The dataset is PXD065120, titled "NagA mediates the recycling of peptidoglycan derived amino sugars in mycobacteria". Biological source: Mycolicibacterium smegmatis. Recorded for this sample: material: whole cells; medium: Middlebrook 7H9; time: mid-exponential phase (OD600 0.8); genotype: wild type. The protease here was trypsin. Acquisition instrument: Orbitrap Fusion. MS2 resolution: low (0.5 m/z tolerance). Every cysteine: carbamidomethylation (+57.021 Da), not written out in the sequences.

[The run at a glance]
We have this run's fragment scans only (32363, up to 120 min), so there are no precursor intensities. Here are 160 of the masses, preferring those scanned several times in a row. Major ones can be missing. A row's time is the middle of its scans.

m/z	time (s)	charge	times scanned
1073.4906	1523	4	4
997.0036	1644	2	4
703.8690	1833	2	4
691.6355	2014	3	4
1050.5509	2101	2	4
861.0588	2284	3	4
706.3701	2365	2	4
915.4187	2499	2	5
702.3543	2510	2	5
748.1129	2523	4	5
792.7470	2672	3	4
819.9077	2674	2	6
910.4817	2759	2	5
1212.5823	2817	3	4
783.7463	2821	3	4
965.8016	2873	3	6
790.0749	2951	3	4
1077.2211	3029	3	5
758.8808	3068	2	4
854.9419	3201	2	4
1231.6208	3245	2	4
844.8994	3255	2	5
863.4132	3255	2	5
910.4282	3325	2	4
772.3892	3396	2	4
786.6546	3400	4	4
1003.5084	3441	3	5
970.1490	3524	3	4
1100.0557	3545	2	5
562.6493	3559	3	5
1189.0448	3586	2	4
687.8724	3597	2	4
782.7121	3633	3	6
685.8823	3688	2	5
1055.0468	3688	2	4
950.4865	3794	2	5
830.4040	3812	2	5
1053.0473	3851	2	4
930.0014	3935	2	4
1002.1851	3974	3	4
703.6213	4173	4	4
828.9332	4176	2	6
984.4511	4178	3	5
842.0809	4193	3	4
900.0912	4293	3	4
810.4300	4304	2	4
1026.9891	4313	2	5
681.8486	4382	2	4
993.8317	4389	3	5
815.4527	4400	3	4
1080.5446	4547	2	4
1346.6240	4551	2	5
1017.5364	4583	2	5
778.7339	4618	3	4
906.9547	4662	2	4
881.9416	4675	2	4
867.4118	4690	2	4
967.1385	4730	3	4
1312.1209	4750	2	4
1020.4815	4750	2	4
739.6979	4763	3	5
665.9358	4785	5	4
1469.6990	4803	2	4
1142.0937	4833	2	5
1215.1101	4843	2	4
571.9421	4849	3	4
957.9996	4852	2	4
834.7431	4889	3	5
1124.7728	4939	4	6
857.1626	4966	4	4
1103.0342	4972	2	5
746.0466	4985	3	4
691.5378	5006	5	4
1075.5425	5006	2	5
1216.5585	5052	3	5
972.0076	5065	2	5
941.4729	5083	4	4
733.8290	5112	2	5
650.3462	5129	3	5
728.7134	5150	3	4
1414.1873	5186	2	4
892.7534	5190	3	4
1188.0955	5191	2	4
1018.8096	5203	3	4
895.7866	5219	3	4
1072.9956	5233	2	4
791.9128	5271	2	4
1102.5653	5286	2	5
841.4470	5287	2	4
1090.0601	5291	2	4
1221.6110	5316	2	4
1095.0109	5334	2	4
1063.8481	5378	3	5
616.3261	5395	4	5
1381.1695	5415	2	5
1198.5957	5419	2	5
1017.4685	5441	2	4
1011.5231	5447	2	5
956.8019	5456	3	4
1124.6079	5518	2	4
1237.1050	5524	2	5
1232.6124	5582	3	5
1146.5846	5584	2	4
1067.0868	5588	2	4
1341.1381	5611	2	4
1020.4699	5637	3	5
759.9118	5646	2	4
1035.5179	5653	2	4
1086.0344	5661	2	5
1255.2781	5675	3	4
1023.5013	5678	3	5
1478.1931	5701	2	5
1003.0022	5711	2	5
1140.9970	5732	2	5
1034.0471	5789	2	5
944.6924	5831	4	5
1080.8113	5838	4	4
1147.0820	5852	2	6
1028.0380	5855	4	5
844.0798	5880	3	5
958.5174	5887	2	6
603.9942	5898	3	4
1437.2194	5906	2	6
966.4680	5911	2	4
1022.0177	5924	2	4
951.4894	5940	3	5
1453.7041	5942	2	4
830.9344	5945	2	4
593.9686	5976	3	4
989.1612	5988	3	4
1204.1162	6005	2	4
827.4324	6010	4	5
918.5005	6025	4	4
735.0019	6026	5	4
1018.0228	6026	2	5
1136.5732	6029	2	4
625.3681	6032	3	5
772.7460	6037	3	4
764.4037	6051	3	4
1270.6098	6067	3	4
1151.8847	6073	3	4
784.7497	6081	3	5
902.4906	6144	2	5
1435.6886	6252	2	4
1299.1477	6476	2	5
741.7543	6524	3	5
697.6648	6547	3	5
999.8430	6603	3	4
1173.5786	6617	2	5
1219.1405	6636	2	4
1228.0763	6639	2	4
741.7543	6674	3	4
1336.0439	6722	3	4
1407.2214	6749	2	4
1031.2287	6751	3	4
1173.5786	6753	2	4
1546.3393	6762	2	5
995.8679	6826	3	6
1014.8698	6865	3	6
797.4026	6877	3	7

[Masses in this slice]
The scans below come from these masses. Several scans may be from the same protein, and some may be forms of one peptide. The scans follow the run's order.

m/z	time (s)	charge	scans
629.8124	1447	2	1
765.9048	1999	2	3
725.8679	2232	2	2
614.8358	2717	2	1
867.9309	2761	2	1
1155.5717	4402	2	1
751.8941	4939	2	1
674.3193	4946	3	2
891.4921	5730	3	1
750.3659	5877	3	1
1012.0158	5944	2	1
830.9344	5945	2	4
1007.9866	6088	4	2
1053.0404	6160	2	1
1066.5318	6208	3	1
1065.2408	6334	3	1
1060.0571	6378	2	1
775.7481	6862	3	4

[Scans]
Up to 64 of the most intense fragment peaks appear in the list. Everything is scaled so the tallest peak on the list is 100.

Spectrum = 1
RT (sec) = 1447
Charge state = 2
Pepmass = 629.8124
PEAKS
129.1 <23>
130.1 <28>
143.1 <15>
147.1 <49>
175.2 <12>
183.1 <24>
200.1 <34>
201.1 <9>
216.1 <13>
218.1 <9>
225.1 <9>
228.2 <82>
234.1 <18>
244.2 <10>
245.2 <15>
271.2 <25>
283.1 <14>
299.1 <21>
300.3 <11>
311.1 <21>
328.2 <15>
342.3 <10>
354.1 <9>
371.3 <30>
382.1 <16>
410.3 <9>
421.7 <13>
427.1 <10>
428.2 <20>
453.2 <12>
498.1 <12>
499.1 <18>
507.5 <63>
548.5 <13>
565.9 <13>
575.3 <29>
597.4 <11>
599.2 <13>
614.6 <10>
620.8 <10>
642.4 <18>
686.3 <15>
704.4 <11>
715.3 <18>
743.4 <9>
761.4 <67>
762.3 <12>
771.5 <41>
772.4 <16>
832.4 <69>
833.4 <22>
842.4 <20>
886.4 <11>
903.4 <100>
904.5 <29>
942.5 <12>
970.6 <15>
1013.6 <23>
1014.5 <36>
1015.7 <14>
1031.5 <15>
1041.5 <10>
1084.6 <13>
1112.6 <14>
Interpreted peaks:
y1 +K	147.1
y2 +S	234.1
y3 +H	371.3
y4 +G	428.2
y5 +F	575.3
y6 +E	704.4
y7 +G	761.4
y8 +A	832.4
y9 +A	903.4
y10 +Q	1031.5
y11^2+ +V	565.9
b2 +GA	129.1
b3 +V	228.2
b5 +QA	427.1
b12	1112.6
y1-17	130.1
y2-18	216.1
y7-18	743.4
y9-17	886.4
y10-17	1014.5
y10-18^2+	507.5
a3	200.1
a4	328.2
a12	1084.6
b5-17 or y4-18	410.3
precursor-18^2+	620.8
y7 isotope	762.3
y8 isotope	833.4
y9 isotope	904.5
Proposed peptide: GAVQAAGEFGHSK - very strong

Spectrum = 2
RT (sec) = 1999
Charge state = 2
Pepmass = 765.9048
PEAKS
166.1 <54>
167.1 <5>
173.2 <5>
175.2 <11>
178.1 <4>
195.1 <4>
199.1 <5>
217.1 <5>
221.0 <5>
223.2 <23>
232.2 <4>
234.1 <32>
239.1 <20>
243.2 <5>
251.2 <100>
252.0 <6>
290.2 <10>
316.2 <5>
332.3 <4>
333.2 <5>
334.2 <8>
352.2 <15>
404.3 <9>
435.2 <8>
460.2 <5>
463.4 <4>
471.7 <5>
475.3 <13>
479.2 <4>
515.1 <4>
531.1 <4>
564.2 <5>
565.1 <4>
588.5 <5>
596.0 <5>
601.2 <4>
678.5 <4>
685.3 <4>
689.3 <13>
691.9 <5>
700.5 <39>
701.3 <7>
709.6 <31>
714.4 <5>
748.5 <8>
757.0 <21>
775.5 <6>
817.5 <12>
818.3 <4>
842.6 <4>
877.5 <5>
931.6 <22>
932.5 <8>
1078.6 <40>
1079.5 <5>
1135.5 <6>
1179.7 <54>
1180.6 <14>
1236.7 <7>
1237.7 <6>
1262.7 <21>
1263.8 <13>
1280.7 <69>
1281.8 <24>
Interpreted peaks:
y1 +R	175.2
y2 +G	232.2
y3 +T	333.2
y4 +A	404.3
y5 +A	475.3
y6 +I	588.5
y7 +T	689.3
y8 +Q	817.5
y9 +N	931.6
y10 +F	1078.6
y11 +T	1179.7
y12 +T	1280.7
y13^2+ +H	709.6
b2 +IH	251.2
b3 +T	352.2
b6 +TFN	714.4
b7 +Q	842.6
y3-17	316.2
y12-18	1262.7
y13-18^2+	700.5
b3-18	334.2
b4-18	435.2
a2	223.2
precursor-18^2+	757.0
y8 isotope	818.3
y9 isotope	932.5
y10 isotope	1079.5
y12-18 isotope	1263.8
y12 isotope	1281.8
Proposed peptide: IHTTFNQTIAATGR - very strong

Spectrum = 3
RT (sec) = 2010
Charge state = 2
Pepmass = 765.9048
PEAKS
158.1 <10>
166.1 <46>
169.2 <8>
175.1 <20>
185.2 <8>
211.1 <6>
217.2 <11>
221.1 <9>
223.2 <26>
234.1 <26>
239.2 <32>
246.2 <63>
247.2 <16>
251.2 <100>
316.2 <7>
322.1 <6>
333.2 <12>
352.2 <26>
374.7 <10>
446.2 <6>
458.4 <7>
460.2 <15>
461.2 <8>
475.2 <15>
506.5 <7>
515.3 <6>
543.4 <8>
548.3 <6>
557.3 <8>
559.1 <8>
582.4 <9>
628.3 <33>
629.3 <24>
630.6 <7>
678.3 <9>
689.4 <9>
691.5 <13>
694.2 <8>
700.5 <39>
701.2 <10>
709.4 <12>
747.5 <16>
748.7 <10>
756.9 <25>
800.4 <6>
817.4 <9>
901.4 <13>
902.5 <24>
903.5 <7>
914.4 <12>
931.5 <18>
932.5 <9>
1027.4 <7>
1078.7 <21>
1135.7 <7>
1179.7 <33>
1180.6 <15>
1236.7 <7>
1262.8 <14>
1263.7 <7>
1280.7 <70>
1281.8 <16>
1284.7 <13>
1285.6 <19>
The same precursor as scan 2 and at about the same time. Shared peaks include scan 2's y5, y7, y8, y9, y10, y11, y12 and y13^2+.
Interpreted peaks:
y1 +R	175.1
y3 +TG	333.2
y5 +AA	475.2
y7 +TI	689.4
y8 +Q	817.4
y9 +N	931.5
y10 +F	1078.7
y11 +T	1179.7
y12 +T	1280.7
y13^2+ +H	709.4
b2 +IH	251.2
b3 +T	352.2
y1-17	158.1
y3-17	316.2
y5-17	458.4
y8-17	800.4
y9-17	914.4
y12-18	1262.8
y13-18^2+	700.5
b5-18	582.4
a2	223.2
precursor-18^2+	756.9
y9 isotope	932.5
Proposed peptide: IHTTFNQTIAATGR - very strong

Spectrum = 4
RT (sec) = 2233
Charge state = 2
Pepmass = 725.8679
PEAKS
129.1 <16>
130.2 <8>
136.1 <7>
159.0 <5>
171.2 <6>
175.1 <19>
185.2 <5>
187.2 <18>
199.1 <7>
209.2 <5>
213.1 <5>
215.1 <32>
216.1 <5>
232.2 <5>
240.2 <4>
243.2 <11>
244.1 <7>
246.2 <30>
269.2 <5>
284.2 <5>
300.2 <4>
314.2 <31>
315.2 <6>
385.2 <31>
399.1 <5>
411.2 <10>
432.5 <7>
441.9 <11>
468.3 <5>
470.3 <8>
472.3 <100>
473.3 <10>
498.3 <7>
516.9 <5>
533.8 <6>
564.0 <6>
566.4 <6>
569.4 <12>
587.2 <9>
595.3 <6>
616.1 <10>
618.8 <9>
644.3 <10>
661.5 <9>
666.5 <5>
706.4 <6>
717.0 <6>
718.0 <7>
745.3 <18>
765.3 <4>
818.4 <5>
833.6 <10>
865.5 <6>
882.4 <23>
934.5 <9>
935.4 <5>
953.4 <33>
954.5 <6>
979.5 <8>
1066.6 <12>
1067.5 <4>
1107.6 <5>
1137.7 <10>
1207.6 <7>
Interpreted peaks:
y1 +R	175.1
y2 +A	246.2
y4 +PE	472.3
y5 +D	587.2
y6 +G	644.3
y7 +T	745.3
y8 +H	882.4
y8^2+	441.9
y9 +A	953.4
y10 +L	1066.6
y10^2+	533.8
y11 +A	1137.7
y12^2+ +V	618.8
b2 +DV	215.1
b3 +V	314.2
b4 +A	385.2
b5 +L	498.3
b7 +AH	706.4
b10 +TGD	979.5
y8-17	865.5
a2	187.2
a5	470.3
b6 or y11^2+	569.4
precursor-18^2+	717.0
y4 isotope	473.3
y9 isotope	954.5
y10 isotope	1067.5
Proposed peptide: DVVALAHTGDPEAR - very strong

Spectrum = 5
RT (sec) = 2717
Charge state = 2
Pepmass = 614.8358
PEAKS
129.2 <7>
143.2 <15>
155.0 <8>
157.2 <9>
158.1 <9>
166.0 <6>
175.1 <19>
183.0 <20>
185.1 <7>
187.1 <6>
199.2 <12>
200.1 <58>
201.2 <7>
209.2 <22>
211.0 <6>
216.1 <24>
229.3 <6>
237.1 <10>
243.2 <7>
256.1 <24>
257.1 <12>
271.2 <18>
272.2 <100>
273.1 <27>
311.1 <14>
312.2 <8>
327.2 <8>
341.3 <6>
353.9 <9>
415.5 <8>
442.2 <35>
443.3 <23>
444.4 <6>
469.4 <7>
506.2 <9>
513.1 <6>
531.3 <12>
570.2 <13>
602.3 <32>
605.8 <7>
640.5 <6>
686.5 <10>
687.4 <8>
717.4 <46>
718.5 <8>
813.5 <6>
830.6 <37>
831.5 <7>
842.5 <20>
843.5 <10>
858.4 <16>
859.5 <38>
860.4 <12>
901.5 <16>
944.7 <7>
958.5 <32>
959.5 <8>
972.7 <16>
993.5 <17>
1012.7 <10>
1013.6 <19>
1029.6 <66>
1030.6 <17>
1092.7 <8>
Interpreted peaks:
y1 +R	175.1
y4 +GVL	444.4
y5 +S	531.3
y6 +A	602.3
y7 +D	717.4
y8 +L	830.6
y9 +A	901.5
y10 +G	958.5
y11 +A	1029.6
b2 +AQ	200.1
b3 +A	271.2
b10	842.5
y1-18	157.2
y8-17	813.5
y9-18^2+	442.2
b2-17	183.0
b4-17	311.1
a3	243.2
precursor-18^2+	605.8
y7 isotope	718.5
y8 isotope	831.5
b10 isotope	843.5
y10 isotope	959.5
y11 isotope	1030.6
Proposed peptide: AQAGALDASGVLR - very strong

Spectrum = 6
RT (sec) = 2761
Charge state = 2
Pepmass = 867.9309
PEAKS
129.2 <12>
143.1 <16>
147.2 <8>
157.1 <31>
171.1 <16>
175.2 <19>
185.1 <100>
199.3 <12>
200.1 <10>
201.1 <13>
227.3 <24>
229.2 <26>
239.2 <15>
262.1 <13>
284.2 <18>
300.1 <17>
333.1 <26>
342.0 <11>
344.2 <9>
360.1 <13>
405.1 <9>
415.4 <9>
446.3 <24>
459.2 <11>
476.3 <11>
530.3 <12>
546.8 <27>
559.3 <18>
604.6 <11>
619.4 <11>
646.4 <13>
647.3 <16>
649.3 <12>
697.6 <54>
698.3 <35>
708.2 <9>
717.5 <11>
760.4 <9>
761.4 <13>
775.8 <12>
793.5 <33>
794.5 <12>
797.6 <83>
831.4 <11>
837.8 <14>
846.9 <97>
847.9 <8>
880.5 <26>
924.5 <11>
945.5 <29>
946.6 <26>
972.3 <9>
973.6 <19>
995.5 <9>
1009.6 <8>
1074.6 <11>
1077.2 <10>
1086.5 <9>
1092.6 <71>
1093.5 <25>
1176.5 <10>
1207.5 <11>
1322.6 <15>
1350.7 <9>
Interpreted peaks:
y1 +K	147.2
y2 +D	262.1
y3 +A	333.1
y4 +L	446.3
y5 +L	559.3
y7 +PH	793.5
y8 +S	880.5
y9 +D	995.5
y10 +P	1092.6
y10^2+	546.8
y11 +D	1207.5
y11^2+	604.6
y12 +D	1322.6
b2 +IA	185.1
b3 +V	284.2
b11	1176.5
y1-18	129.2
y10-18	1074.6
a2	157.1
y7 isotope	794.5
y10 isotope	1093.5
Proposed peptide: IAVEDDPDSPHLLADK - very strong

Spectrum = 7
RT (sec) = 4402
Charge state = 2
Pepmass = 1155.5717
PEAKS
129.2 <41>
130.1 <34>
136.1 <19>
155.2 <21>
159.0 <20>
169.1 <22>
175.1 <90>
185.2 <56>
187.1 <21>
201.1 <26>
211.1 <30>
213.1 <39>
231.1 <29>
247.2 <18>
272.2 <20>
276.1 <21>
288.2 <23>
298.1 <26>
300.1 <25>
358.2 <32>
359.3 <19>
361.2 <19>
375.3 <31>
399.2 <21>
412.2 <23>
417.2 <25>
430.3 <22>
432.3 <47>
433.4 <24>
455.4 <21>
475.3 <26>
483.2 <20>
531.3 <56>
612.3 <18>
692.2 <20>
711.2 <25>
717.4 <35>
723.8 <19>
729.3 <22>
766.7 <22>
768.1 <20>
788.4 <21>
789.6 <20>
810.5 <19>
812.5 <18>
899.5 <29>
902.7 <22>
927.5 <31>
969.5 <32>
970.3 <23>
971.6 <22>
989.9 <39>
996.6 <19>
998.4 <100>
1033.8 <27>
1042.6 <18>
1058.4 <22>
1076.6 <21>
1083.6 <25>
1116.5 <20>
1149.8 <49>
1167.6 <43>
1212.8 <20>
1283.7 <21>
Interpreted peaks:
y1 +R	175.1
y2 +T	276.1
y4 +AQ	475.3
y5 +H	612.3
y6 +V	711.2
y7 +T	812.5
y8 +S	899.5
y10 +AI	1083.6
y11 +E	1212.8
y12 +A	1283.7
b2 +EG	187.1
b2-18	169.1
b4-18	417.2
a2	159.0
immonium Y	136.1
Proposed peptide: EGFTTTGVAYAEAISTVHAQTR - very strong

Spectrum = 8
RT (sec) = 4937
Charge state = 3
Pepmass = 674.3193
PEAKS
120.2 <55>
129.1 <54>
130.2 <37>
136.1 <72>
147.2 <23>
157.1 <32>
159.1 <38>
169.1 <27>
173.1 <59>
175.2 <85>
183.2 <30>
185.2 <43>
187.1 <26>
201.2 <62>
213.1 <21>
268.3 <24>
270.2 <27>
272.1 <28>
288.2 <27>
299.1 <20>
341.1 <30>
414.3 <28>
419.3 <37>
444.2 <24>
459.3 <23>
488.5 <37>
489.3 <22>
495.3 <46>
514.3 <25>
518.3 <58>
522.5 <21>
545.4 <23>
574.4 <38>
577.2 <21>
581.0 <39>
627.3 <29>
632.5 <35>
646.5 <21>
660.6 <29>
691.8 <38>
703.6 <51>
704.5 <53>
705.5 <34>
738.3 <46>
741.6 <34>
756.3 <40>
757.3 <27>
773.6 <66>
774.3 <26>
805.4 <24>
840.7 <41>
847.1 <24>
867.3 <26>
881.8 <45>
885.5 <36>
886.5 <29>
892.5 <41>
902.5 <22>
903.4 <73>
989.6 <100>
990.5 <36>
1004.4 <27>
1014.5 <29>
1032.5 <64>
Interpreted peaks:
y1 +R	175.2
y2 +I	288.2
y3 +M	419.3
y4 +V	518.3
y5 +W	704.5
y6 +T	805.4
y7 +S	892.5
y8 +P	989.6
y8^2+	495.3
b5	627.3
b6 +E	756.3
b7 +F	903.4
b8 +E	1032.5
b14^2+	867.3
y1-18	157.1
y2-18	270.2
b6-18	738.3
b7-18	885.5
b8-18	1014.5
immonium F	120.2
immonium W	159.1
y8 isotope	990.5
Proposed peptide: EPREDEFEPSTWVMIR - very strong

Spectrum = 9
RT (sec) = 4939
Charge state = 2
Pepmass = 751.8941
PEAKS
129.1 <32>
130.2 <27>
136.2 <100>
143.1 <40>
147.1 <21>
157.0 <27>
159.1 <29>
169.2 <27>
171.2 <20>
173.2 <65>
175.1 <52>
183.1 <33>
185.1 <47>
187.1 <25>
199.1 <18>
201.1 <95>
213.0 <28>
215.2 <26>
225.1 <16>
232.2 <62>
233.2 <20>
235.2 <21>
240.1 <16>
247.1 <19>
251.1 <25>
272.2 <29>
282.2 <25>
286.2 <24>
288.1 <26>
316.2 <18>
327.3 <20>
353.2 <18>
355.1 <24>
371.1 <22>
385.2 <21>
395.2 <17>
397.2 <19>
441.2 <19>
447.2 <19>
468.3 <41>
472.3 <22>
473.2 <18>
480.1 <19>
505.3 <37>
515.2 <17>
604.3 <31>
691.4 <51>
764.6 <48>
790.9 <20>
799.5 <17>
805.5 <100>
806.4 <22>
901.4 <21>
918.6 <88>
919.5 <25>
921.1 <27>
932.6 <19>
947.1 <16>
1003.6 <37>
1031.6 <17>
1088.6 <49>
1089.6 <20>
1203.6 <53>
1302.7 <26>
Interpreted peaks:
y1 +R	175.1
y2 +G	232.2
y5 +ASD	505.3
y6 +V	604.3
y7 +S	691.4
y8 +N	805.5
y9 +L	918.6
y10 +L	1031.6
y11 +G	1088.6
y12 +D	1203.6
y13 +V	1302.7
b2 +VT	201.1
b5 +VDG	472.3
y2-17	215.2
y9-17	901.4
b2-18	183.1
b3-18	282.2
b4-18	397.2
a2	173.2
a3	272.2
y8 isotope	806.4
y9 isotope	919.5
y11 isotope	1089.6
Proposed peptide: VTVDGLLNSVASDGR - very strong

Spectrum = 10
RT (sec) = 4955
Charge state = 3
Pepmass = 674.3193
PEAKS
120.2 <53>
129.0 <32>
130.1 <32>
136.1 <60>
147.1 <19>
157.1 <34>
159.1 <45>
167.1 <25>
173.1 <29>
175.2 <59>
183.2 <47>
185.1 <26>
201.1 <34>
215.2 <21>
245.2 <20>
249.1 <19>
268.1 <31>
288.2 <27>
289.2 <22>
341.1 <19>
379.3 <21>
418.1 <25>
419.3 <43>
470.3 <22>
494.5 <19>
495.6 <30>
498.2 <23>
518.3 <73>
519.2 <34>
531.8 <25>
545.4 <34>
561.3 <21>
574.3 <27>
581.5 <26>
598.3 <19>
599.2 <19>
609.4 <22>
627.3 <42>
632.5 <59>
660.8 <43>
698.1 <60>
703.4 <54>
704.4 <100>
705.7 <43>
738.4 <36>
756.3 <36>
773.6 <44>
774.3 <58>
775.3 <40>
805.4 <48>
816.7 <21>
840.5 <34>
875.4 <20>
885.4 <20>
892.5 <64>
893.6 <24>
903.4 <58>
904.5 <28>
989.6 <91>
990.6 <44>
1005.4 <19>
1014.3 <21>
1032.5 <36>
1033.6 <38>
Same precursor as scan 8 and at about the same time. The peaks in common include scan 8's y2, y3, y4, y5, y6, y7, y8 and y8^2+.
Interpreted peaks:
y1 +R	175.2
y2 +I	288.2
y3 +M	419.3
y4 +V	518.3
y5 +W	704.4
y6 +T	805.4
y7 +S	892.5
y8 +P	989.6
y8^2+	495.6
y11^2+ +EFE	698.1
b5	627.3
b6 +E	756.3
b7 +F	903.4
b8 +E	1032.5
y1-18	157.1
b7-18	885.4
y14^3+ or a5	599.2
a7 or y7-17	875.4
immonium F	120.2
immonium W	159.1
y4 isotope	519.2
y7 isotope	893.6
b7 isotope	904.5
y8 isotope	990.6
Proposed peptide: EPREDEFEPSTWVMIR - very strong

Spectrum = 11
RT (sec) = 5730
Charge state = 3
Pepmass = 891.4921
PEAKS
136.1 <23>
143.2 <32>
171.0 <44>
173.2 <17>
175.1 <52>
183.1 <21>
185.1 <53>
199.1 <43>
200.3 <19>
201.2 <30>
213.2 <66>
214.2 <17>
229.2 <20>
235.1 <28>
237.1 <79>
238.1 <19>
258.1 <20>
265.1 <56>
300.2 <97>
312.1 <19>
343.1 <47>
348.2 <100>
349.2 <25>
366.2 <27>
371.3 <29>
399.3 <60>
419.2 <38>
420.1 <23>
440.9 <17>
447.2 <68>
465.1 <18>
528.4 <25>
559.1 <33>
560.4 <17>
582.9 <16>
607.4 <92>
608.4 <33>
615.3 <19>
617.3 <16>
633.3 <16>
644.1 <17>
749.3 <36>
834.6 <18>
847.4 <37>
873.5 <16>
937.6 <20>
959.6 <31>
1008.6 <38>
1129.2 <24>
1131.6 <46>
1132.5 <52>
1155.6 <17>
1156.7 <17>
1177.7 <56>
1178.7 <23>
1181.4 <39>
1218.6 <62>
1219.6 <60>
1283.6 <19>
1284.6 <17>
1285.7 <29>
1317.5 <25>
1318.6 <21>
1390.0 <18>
Interpreted peaks:
y1 +R	175.1
y7	847.4
y10 +SDQ	1177.7
y20^2+	1131.6
y21^2+ +V	1181.4
b2 +VL	213.2
b3 +V	312.1
b11	1155.6
b12 +Q	1283.6
b9-18	937.6
b12-18^2+	633.3
a2	185.1
immonium Y	136.1
y10 isotope	1178.7
b12 isotope	1284.6
Proposed peptide: VLVVTGDRDSLQLVSDQVTVLYPR - strong

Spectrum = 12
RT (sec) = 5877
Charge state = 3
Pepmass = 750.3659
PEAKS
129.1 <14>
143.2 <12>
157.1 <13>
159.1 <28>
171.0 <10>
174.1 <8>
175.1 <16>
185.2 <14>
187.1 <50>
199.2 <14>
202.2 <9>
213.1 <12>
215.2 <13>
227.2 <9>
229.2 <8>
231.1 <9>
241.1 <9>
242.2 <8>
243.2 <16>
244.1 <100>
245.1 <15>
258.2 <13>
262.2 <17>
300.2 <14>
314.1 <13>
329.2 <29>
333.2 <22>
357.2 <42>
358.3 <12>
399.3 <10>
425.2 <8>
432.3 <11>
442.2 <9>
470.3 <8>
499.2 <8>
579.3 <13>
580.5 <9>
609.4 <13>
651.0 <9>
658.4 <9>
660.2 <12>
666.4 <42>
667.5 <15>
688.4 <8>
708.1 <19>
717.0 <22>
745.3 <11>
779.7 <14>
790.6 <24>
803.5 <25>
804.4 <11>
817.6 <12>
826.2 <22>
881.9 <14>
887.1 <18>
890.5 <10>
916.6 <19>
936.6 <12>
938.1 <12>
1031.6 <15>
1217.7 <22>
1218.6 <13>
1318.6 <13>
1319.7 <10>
Interpreted peaks:
y1 +R	175.1
y2 +S	262.2
y3 +A	333.2
y4 +V	432.3
y5 +F	579.3
y6 +S	666.4
y7 +H	803.5
y8 +L	916.6
y9 +D	1031.6
y11 +GE	1217.7
y11^2+	609.4
y12 +T	1318.6
y12^2+	660.2
y13^2+ +N	717.0
y14^2+ +F	790.6
y15^2+ +A	826.2
y16^2+ +E	890.5
b2 +DA	187.1
b3 +G	244.1
b4 +L	357.2
b5 +I	470.3
y12-18^2+	651.0
y13-18^2+	708.1
b13-18^2+	658.4
a2	159.1
a4	329.2
b4 isotope	358.3
y7 isotope	804.4
y12 isotope	1319.7
Proposed peptide: DAGLIEAFNTGEDLHSFVASR - very strong

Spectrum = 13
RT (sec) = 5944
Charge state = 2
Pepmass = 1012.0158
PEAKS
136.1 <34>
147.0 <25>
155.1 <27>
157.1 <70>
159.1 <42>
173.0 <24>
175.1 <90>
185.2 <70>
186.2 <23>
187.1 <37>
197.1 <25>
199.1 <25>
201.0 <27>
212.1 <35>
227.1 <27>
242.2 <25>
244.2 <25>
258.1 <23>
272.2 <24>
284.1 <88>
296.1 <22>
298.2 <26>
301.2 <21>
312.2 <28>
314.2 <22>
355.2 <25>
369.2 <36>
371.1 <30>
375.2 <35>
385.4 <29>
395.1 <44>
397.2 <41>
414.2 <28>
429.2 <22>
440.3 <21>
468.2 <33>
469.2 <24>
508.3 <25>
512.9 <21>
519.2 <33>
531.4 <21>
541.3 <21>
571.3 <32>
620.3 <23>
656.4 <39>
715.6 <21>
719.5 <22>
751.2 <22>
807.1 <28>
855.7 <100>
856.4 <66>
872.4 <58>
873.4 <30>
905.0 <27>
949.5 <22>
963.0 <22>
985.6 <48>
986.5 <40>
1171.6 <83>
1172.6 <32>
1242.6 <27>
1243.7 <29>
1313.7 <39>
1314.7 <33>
Interpreted peaks:
y1 +R	175.1
y5	519.2
y6 +H	656.4
y8 +SE	872.4
y9 +L	985.6
y10 +W	1171.6
y11 +A	1242.6
y12 +A	1313.7
y15^2+ +GEL	807.1
y16^2+ +P	855.7
b2 +AL	185.2
b3 +E	314.2
b5 +PG	468.2
y2-18	244.2
y3-18	301.2
b3-18	296.1
a5	440.3
a2 or y1-18	157.1
immonium W	159.1
y8 isotope	873.4
y10 isotope	1172.6
y12 isotope	1314.7
Proposed peptide: ALEPGELAAWLSEHSLGSR - very strong

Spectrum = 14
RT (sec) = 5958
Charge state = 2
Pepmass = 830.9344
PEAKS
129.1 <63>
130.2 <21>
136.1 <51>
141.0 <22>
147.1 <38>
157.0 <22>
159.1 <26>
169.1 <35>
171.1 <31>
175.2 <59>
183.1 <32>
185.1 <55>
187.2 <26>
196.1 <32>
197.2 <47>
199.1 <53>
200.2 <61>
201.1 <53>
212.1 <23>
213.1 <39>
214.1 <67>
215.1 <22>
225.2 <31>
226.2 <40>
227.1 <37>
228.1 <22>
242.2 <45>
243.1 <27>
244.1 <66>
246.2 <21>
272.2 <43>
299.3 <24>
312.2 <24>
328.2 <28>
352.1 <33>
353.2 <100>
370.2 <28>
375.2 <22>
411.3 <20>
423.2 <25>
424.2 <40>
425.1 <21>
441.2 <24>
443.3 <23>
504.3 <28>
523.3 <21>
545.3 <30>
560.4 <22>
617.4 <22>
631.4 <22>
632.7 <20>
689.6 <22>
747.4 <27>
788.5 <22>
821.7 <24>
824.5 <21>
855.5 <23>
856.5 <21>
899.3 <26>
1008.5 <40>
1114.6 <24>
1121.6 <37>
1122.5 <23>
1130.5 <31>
Interpreted peaks:
y1 +K	147.1
y2 +P	244.1
y3 +M	375.2
y4 +E	504.3
y5 +L	617.4
y8 +FDE	1008.5
y9 +L	1121.6
b2 +QL	242.2
b3 +Q	370.2
b4 +A	441.2
y1-18	129.1
y2-18	226.2
b2-17	225.2
b3-18	352.1
b3-17	353.2
b4-18	423.2
b4-17	424.2
b5-17	523.3
a2	214.1
y9 isotope	1122.5
Proposed peptide: QLQAVLFDELEMPK - very strong

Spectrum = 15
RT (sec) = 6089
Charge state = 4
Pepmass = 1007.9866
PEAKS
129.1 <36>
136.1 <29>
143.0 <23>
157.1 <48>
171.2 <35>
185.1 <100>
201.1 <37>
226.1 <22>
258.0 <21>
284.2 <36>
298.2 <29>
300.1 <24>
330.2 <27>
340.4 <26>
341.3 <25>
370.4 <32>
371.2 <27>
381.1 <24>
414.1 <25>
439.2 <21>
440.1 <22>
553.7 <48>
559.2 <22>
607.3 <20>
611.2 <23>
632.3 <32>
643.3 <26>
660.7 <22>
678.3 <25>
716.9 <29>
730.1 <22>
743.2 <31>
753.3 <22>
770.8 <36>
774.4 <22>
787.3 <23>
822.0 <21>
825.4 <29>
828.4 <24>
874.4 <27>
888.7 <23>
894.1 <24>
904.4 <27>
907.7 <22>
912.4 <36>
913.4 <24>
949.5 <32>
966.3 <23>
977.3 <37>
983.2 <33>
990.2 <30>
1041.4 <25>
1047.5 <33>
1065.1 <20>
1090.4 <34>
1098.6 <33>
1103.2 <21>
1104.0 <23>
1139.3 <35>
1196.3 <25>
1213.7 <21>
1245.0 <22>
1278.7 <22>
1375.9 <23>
Interpreted peaks:
y6	678.3
y7 +F	825.4
y8 +S	912.4
y10 +DA	1098.6
y15^2+	770.8
y24^2+	1278.7
b2 +IA	185.1
b3 +V	284.2
b6 +EDD	643.3
b21^3+	743.2
y1-18	129.1
y2-17	201.1
y5-18	559.2
y9-17	966.3
a2	157.1
immonium Y	136.1
y8 isotope	913.4
Proposed peptide: IAVEDDPDSPHLLADKIQAVVYVAGAENDASFTEDDAK - strong

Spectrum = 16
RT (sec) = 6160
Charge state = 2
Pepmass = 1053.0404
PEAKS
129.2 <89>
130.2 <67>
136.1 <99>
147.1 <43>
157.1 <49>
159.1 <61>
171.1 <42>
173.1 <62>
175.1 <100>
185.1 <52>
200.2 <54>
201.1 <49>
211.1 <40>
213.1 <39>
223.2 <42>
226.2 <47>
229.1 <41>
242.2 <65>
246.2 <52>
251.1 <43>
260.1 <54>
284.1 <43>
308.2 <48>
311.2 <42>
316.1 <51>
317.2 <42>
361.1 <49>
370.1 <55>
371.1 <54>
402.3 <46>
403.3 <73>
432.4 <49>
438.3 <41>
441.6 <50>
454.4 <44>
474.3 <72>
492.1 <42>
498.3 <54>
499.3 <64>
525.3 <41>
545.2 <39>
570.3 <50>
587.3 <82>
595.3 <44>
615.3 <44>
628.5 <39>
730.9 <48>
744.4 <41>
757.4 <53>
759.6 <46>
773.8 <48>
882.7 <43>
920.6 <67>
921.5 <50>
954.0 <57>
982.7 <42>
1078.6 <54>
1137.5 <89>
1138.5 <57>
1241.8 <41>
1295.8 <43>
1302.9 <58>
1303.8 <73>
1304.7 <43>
Interpreted peaks:
y1 +K	147.1
y2 +L	260.1
y5 +AQQ	587.3
y7 +GL	757.4
y8 +Y	920.6
y10 +SA	1078.6
y4-18	498.3
b5-18	492.1
a2	175.1
immonium Y	136.1
y8 isotope	921.5
Proposed peptide: AMSYGLAYGLSAYGLAQQLK - strong

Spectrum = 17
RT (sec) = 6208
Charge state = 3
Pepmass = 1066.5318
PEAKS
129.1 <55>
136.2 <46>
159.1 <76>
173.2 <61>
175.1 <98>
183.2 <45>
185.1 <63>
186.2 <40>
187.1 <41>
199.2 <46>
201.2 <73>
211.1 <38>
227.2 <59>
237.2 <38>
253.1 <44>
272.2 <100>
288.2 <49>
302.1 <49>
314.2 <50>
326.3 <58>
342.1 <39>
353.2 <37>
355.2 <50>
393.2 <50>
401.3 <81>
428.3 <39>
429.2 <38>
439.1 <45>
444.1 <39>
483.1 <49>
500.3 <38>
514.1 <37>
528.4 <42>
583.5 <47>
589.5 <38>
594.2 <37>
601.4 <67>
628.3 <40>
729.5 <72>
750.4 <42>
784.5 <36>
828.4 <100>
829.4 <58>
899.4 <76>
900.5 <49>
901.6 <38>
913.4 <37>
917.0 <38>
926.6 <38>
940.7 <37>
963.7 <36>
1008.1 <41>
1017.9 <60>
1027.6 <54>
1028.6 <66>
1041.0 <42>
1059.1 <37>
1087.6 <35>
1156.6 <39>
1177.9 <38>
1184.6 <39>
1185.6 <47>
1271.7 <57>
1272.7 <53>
Interpreted peaks:
y1 +R	175.1
y2 +L	288.2
y3 +I	401.3
y4 +V	500.3
y5 +T	601.4
y6 +Q	729.5
y8 +AV	899.4
y9 +Q	1027.6
y10 +E	1156.6
y11 +D	1271.7
b3 +AET	302.1
b22^2+	1185.6
a2	173.2
b2 or y3^2+	201.2
b15^2+ or y7	828.4
y8 isotope	900.5
y11 isotope	1272.7
Proposed peptide: AETPEQQQLSLLDDSDGVDEQAVQTVILR - very strong

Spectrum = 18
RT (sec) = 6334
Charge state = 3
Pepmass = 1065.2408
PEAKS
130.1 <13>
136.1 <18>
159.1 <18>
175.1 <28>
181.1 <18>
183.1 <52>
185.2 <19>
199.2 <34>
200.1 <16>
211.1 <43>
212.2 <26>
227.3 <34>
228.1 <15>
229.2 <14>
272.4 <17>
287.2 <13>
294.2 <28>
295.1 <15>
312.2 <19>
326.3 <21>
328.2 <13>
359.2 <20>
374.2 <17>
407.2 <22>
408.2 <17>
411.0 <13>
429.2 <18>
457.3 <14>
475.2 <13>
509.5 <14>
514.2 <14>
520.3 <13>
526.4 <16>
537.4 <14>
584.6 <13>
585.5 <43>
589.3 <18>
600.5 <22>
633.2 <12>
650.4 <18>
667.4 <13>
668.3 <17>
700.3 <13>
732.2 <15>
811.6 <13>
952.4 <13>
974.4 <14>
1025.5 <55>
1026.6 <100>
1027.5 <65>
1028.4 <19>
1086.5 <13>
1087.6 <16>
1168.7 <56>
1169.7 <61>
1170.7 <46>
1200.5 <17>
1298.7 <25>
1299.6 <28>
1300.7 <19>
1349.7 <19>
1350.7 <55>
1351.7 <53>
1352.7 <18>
Interpreted peaks:
y1 +R	175.1
y2 +P	272.4
y4 +NQ	514.2
y7 +ALL	811.6
y8 +Y	974.4
y10 +PP	1168.7
b11	1086.5
b12^2+ +L	600.5
b13 +V	1298.7
immonium Y	136.1
Proposed peptide: FAAGMSGHDVLLVPTLLTTTPPYALLNQPR - strong

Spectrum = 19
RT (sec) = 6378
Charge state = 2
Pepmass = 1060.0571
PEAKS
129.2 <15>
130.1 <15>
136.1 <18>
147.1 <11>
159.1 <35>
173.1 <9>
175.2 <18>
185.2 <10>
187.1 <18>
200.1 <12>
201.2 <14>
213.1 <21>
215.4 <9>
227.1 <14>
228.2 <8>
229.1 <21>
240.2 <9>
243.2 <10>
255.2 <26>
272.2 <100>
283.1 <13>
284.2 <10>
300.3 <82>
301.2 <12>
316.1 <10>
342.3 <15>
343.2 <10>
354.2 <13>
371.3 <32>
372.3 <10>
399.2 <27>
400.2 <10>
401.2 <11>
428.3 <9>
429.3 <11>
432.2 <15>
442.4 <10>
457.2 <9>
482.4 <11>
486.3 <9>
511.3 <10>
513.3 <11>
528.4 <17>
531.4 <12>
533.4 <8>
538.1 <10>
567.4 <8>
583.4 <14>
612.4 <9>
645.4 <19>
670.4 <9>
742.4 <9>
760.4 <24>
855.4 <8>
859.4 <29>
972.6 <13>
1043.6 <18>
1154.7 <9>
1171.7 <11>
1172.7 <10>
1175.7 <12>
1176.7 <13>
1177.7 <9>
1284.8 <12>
Interpreted peaks:
y1 +K	147.1
y4 +DAV	432.2
y5 +V	531.4
y6 +N	645.4
y7 +D	760.4
y8 +V	859.4
y9 +L	972.6
y10 +A	1043.6
y11 +Q	1171.7
y12 +L	1284.8
b2 +WI	300.3
b3 +V	399.2
b4 +E	528.4
y1-18	129.2
y2-17	229.1
y7-18	742.4
y11-17	1154.7
a2	272.2
a3	371.3
y5-18 or y10-18^2+	513.3
immonium Y	136.1
y11 isotope	1172.7
Proposed peptide: WIVEYGSLQALVDNVDAVK - very strong

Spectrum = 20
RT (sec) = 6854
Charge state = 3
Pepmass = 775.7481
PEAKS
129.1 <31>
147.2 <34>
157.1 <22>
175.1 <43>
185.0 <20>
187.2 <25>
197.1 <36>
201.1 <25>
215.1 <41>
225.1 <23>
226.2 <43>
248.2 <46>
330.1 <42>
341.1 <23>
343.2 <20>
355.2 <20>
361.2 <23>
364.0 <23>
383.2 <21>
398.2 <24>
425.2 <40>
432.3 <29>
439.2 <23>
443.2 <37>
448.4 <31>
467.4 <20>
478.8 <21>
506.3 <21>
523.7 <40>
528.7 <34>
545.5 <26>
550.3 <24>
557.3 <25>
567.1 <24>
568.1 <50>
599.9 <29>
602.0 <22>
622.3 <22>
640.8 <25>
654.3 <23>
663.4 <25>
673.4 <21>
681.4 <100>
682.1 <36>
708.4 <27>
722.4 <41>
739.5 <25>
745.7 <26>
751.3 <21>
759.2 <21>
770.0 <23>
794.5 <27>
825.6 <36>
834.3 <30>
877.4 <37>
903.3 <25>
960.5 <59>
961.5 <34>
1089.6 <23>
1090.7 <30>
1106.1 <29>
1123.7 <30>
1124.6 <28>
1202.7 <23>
Interpreted peaks:
y1 +K	147.2
y8	877.4
y8^2+	439.2
b15^3+	602.0
b18^3+ +MTS	708.4
y2-17	187.2
y5-17	506.3
b3-17	341.1
a3	330.1
y1-18 or b2^2+	129.1
precursor-18^3+	770.0
Proposed peptide: QKTDLRMVVVDYLQLMTSGK - strong

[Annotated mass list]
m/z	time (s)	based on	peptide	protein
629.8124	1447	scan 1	GAVQAAGEFGHSK	NagC regulator (A0QP91)
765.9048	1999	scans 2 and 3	IHTTFNQTIAATGR	polA
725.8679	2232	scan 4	DVVALAHTGDPEAR	NagC regulator (A0QP91)
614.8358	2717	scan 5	AQAGALDASGVLR	amidase (A0QY21)
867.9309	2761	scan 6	IAVEDDPDSPHLLADK	Hydrolase (A0QVR8)
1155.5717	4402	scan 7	EGFTTTGVAYAEAISTVHAQTR	amidase (A0QY21)
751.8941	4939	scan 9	VTVDGLLNSVASDGR	polA
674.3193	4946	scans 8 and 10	EPREDEFEPSTWVMIR	amidase (A0QY21)
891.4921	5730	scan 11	VLVVTGDRDSLQLVSDQVTVLYPR	polA
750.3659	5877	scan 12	DAGLIEAFNTGEDLHSFVASR	polA
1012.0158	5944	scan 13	ALEPGELAAWLSEHSLGSR	polA
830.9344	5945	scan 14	QLQAVLFDELEMPK	polA
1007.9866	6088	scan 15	IAVEDDPDSPHLLADKIQAVVYVAGAENDASFTEDDAK	Hydrolase (A0QVR8)
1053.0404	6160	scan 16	AMSYGLAYGLSAYGLAQQLK	polA
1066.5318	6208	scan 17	AETPEQQQLSLLDDSDGVDEQAVQTVILR	polA
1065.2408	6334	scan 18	FAAGMSGHDVLLVPTLLTTTPPYALLNQPR	amidase (A0QY21)
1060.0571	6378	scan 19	WIVEYGSLQALVDNVDAVK	polA
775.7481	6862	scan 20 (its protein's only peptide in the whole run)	QKTDLRMVVVDYLQLMTSGK	Replicative DNA helicase (I7GCK4) (rests on one peptide)

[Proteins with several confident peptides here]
- Scans 1 and 4: 2 peptides of NagC regulator (MSMEG_0316, A0QP91). These scans cover residues 232-244 and 286-299 of its 395 residues.
- Scans 2, 3, 9, 11, 12, 13, 14, 16, 17 and 19: 9 peptides of DNA polymerase I (polA, I7G3P9). These scans cover residues 147-170, 223-241, 324-342, 453-481, 564-577, 618-646, 699-719 and 738-757 of its 908 residues.
- Scans 5, 7, 8, 10 and 18: 4 peptides of amidase (MSMEG_3505, A0QY21). These scans cover residues 58-70, 342-379 and 381-410 of its 490 residues.
- Scans 6 and 15: 2 peptides of Hydrolase (MSMEG_2669, A0QVR8). These scans cover residues 156-193 of its 249 residues.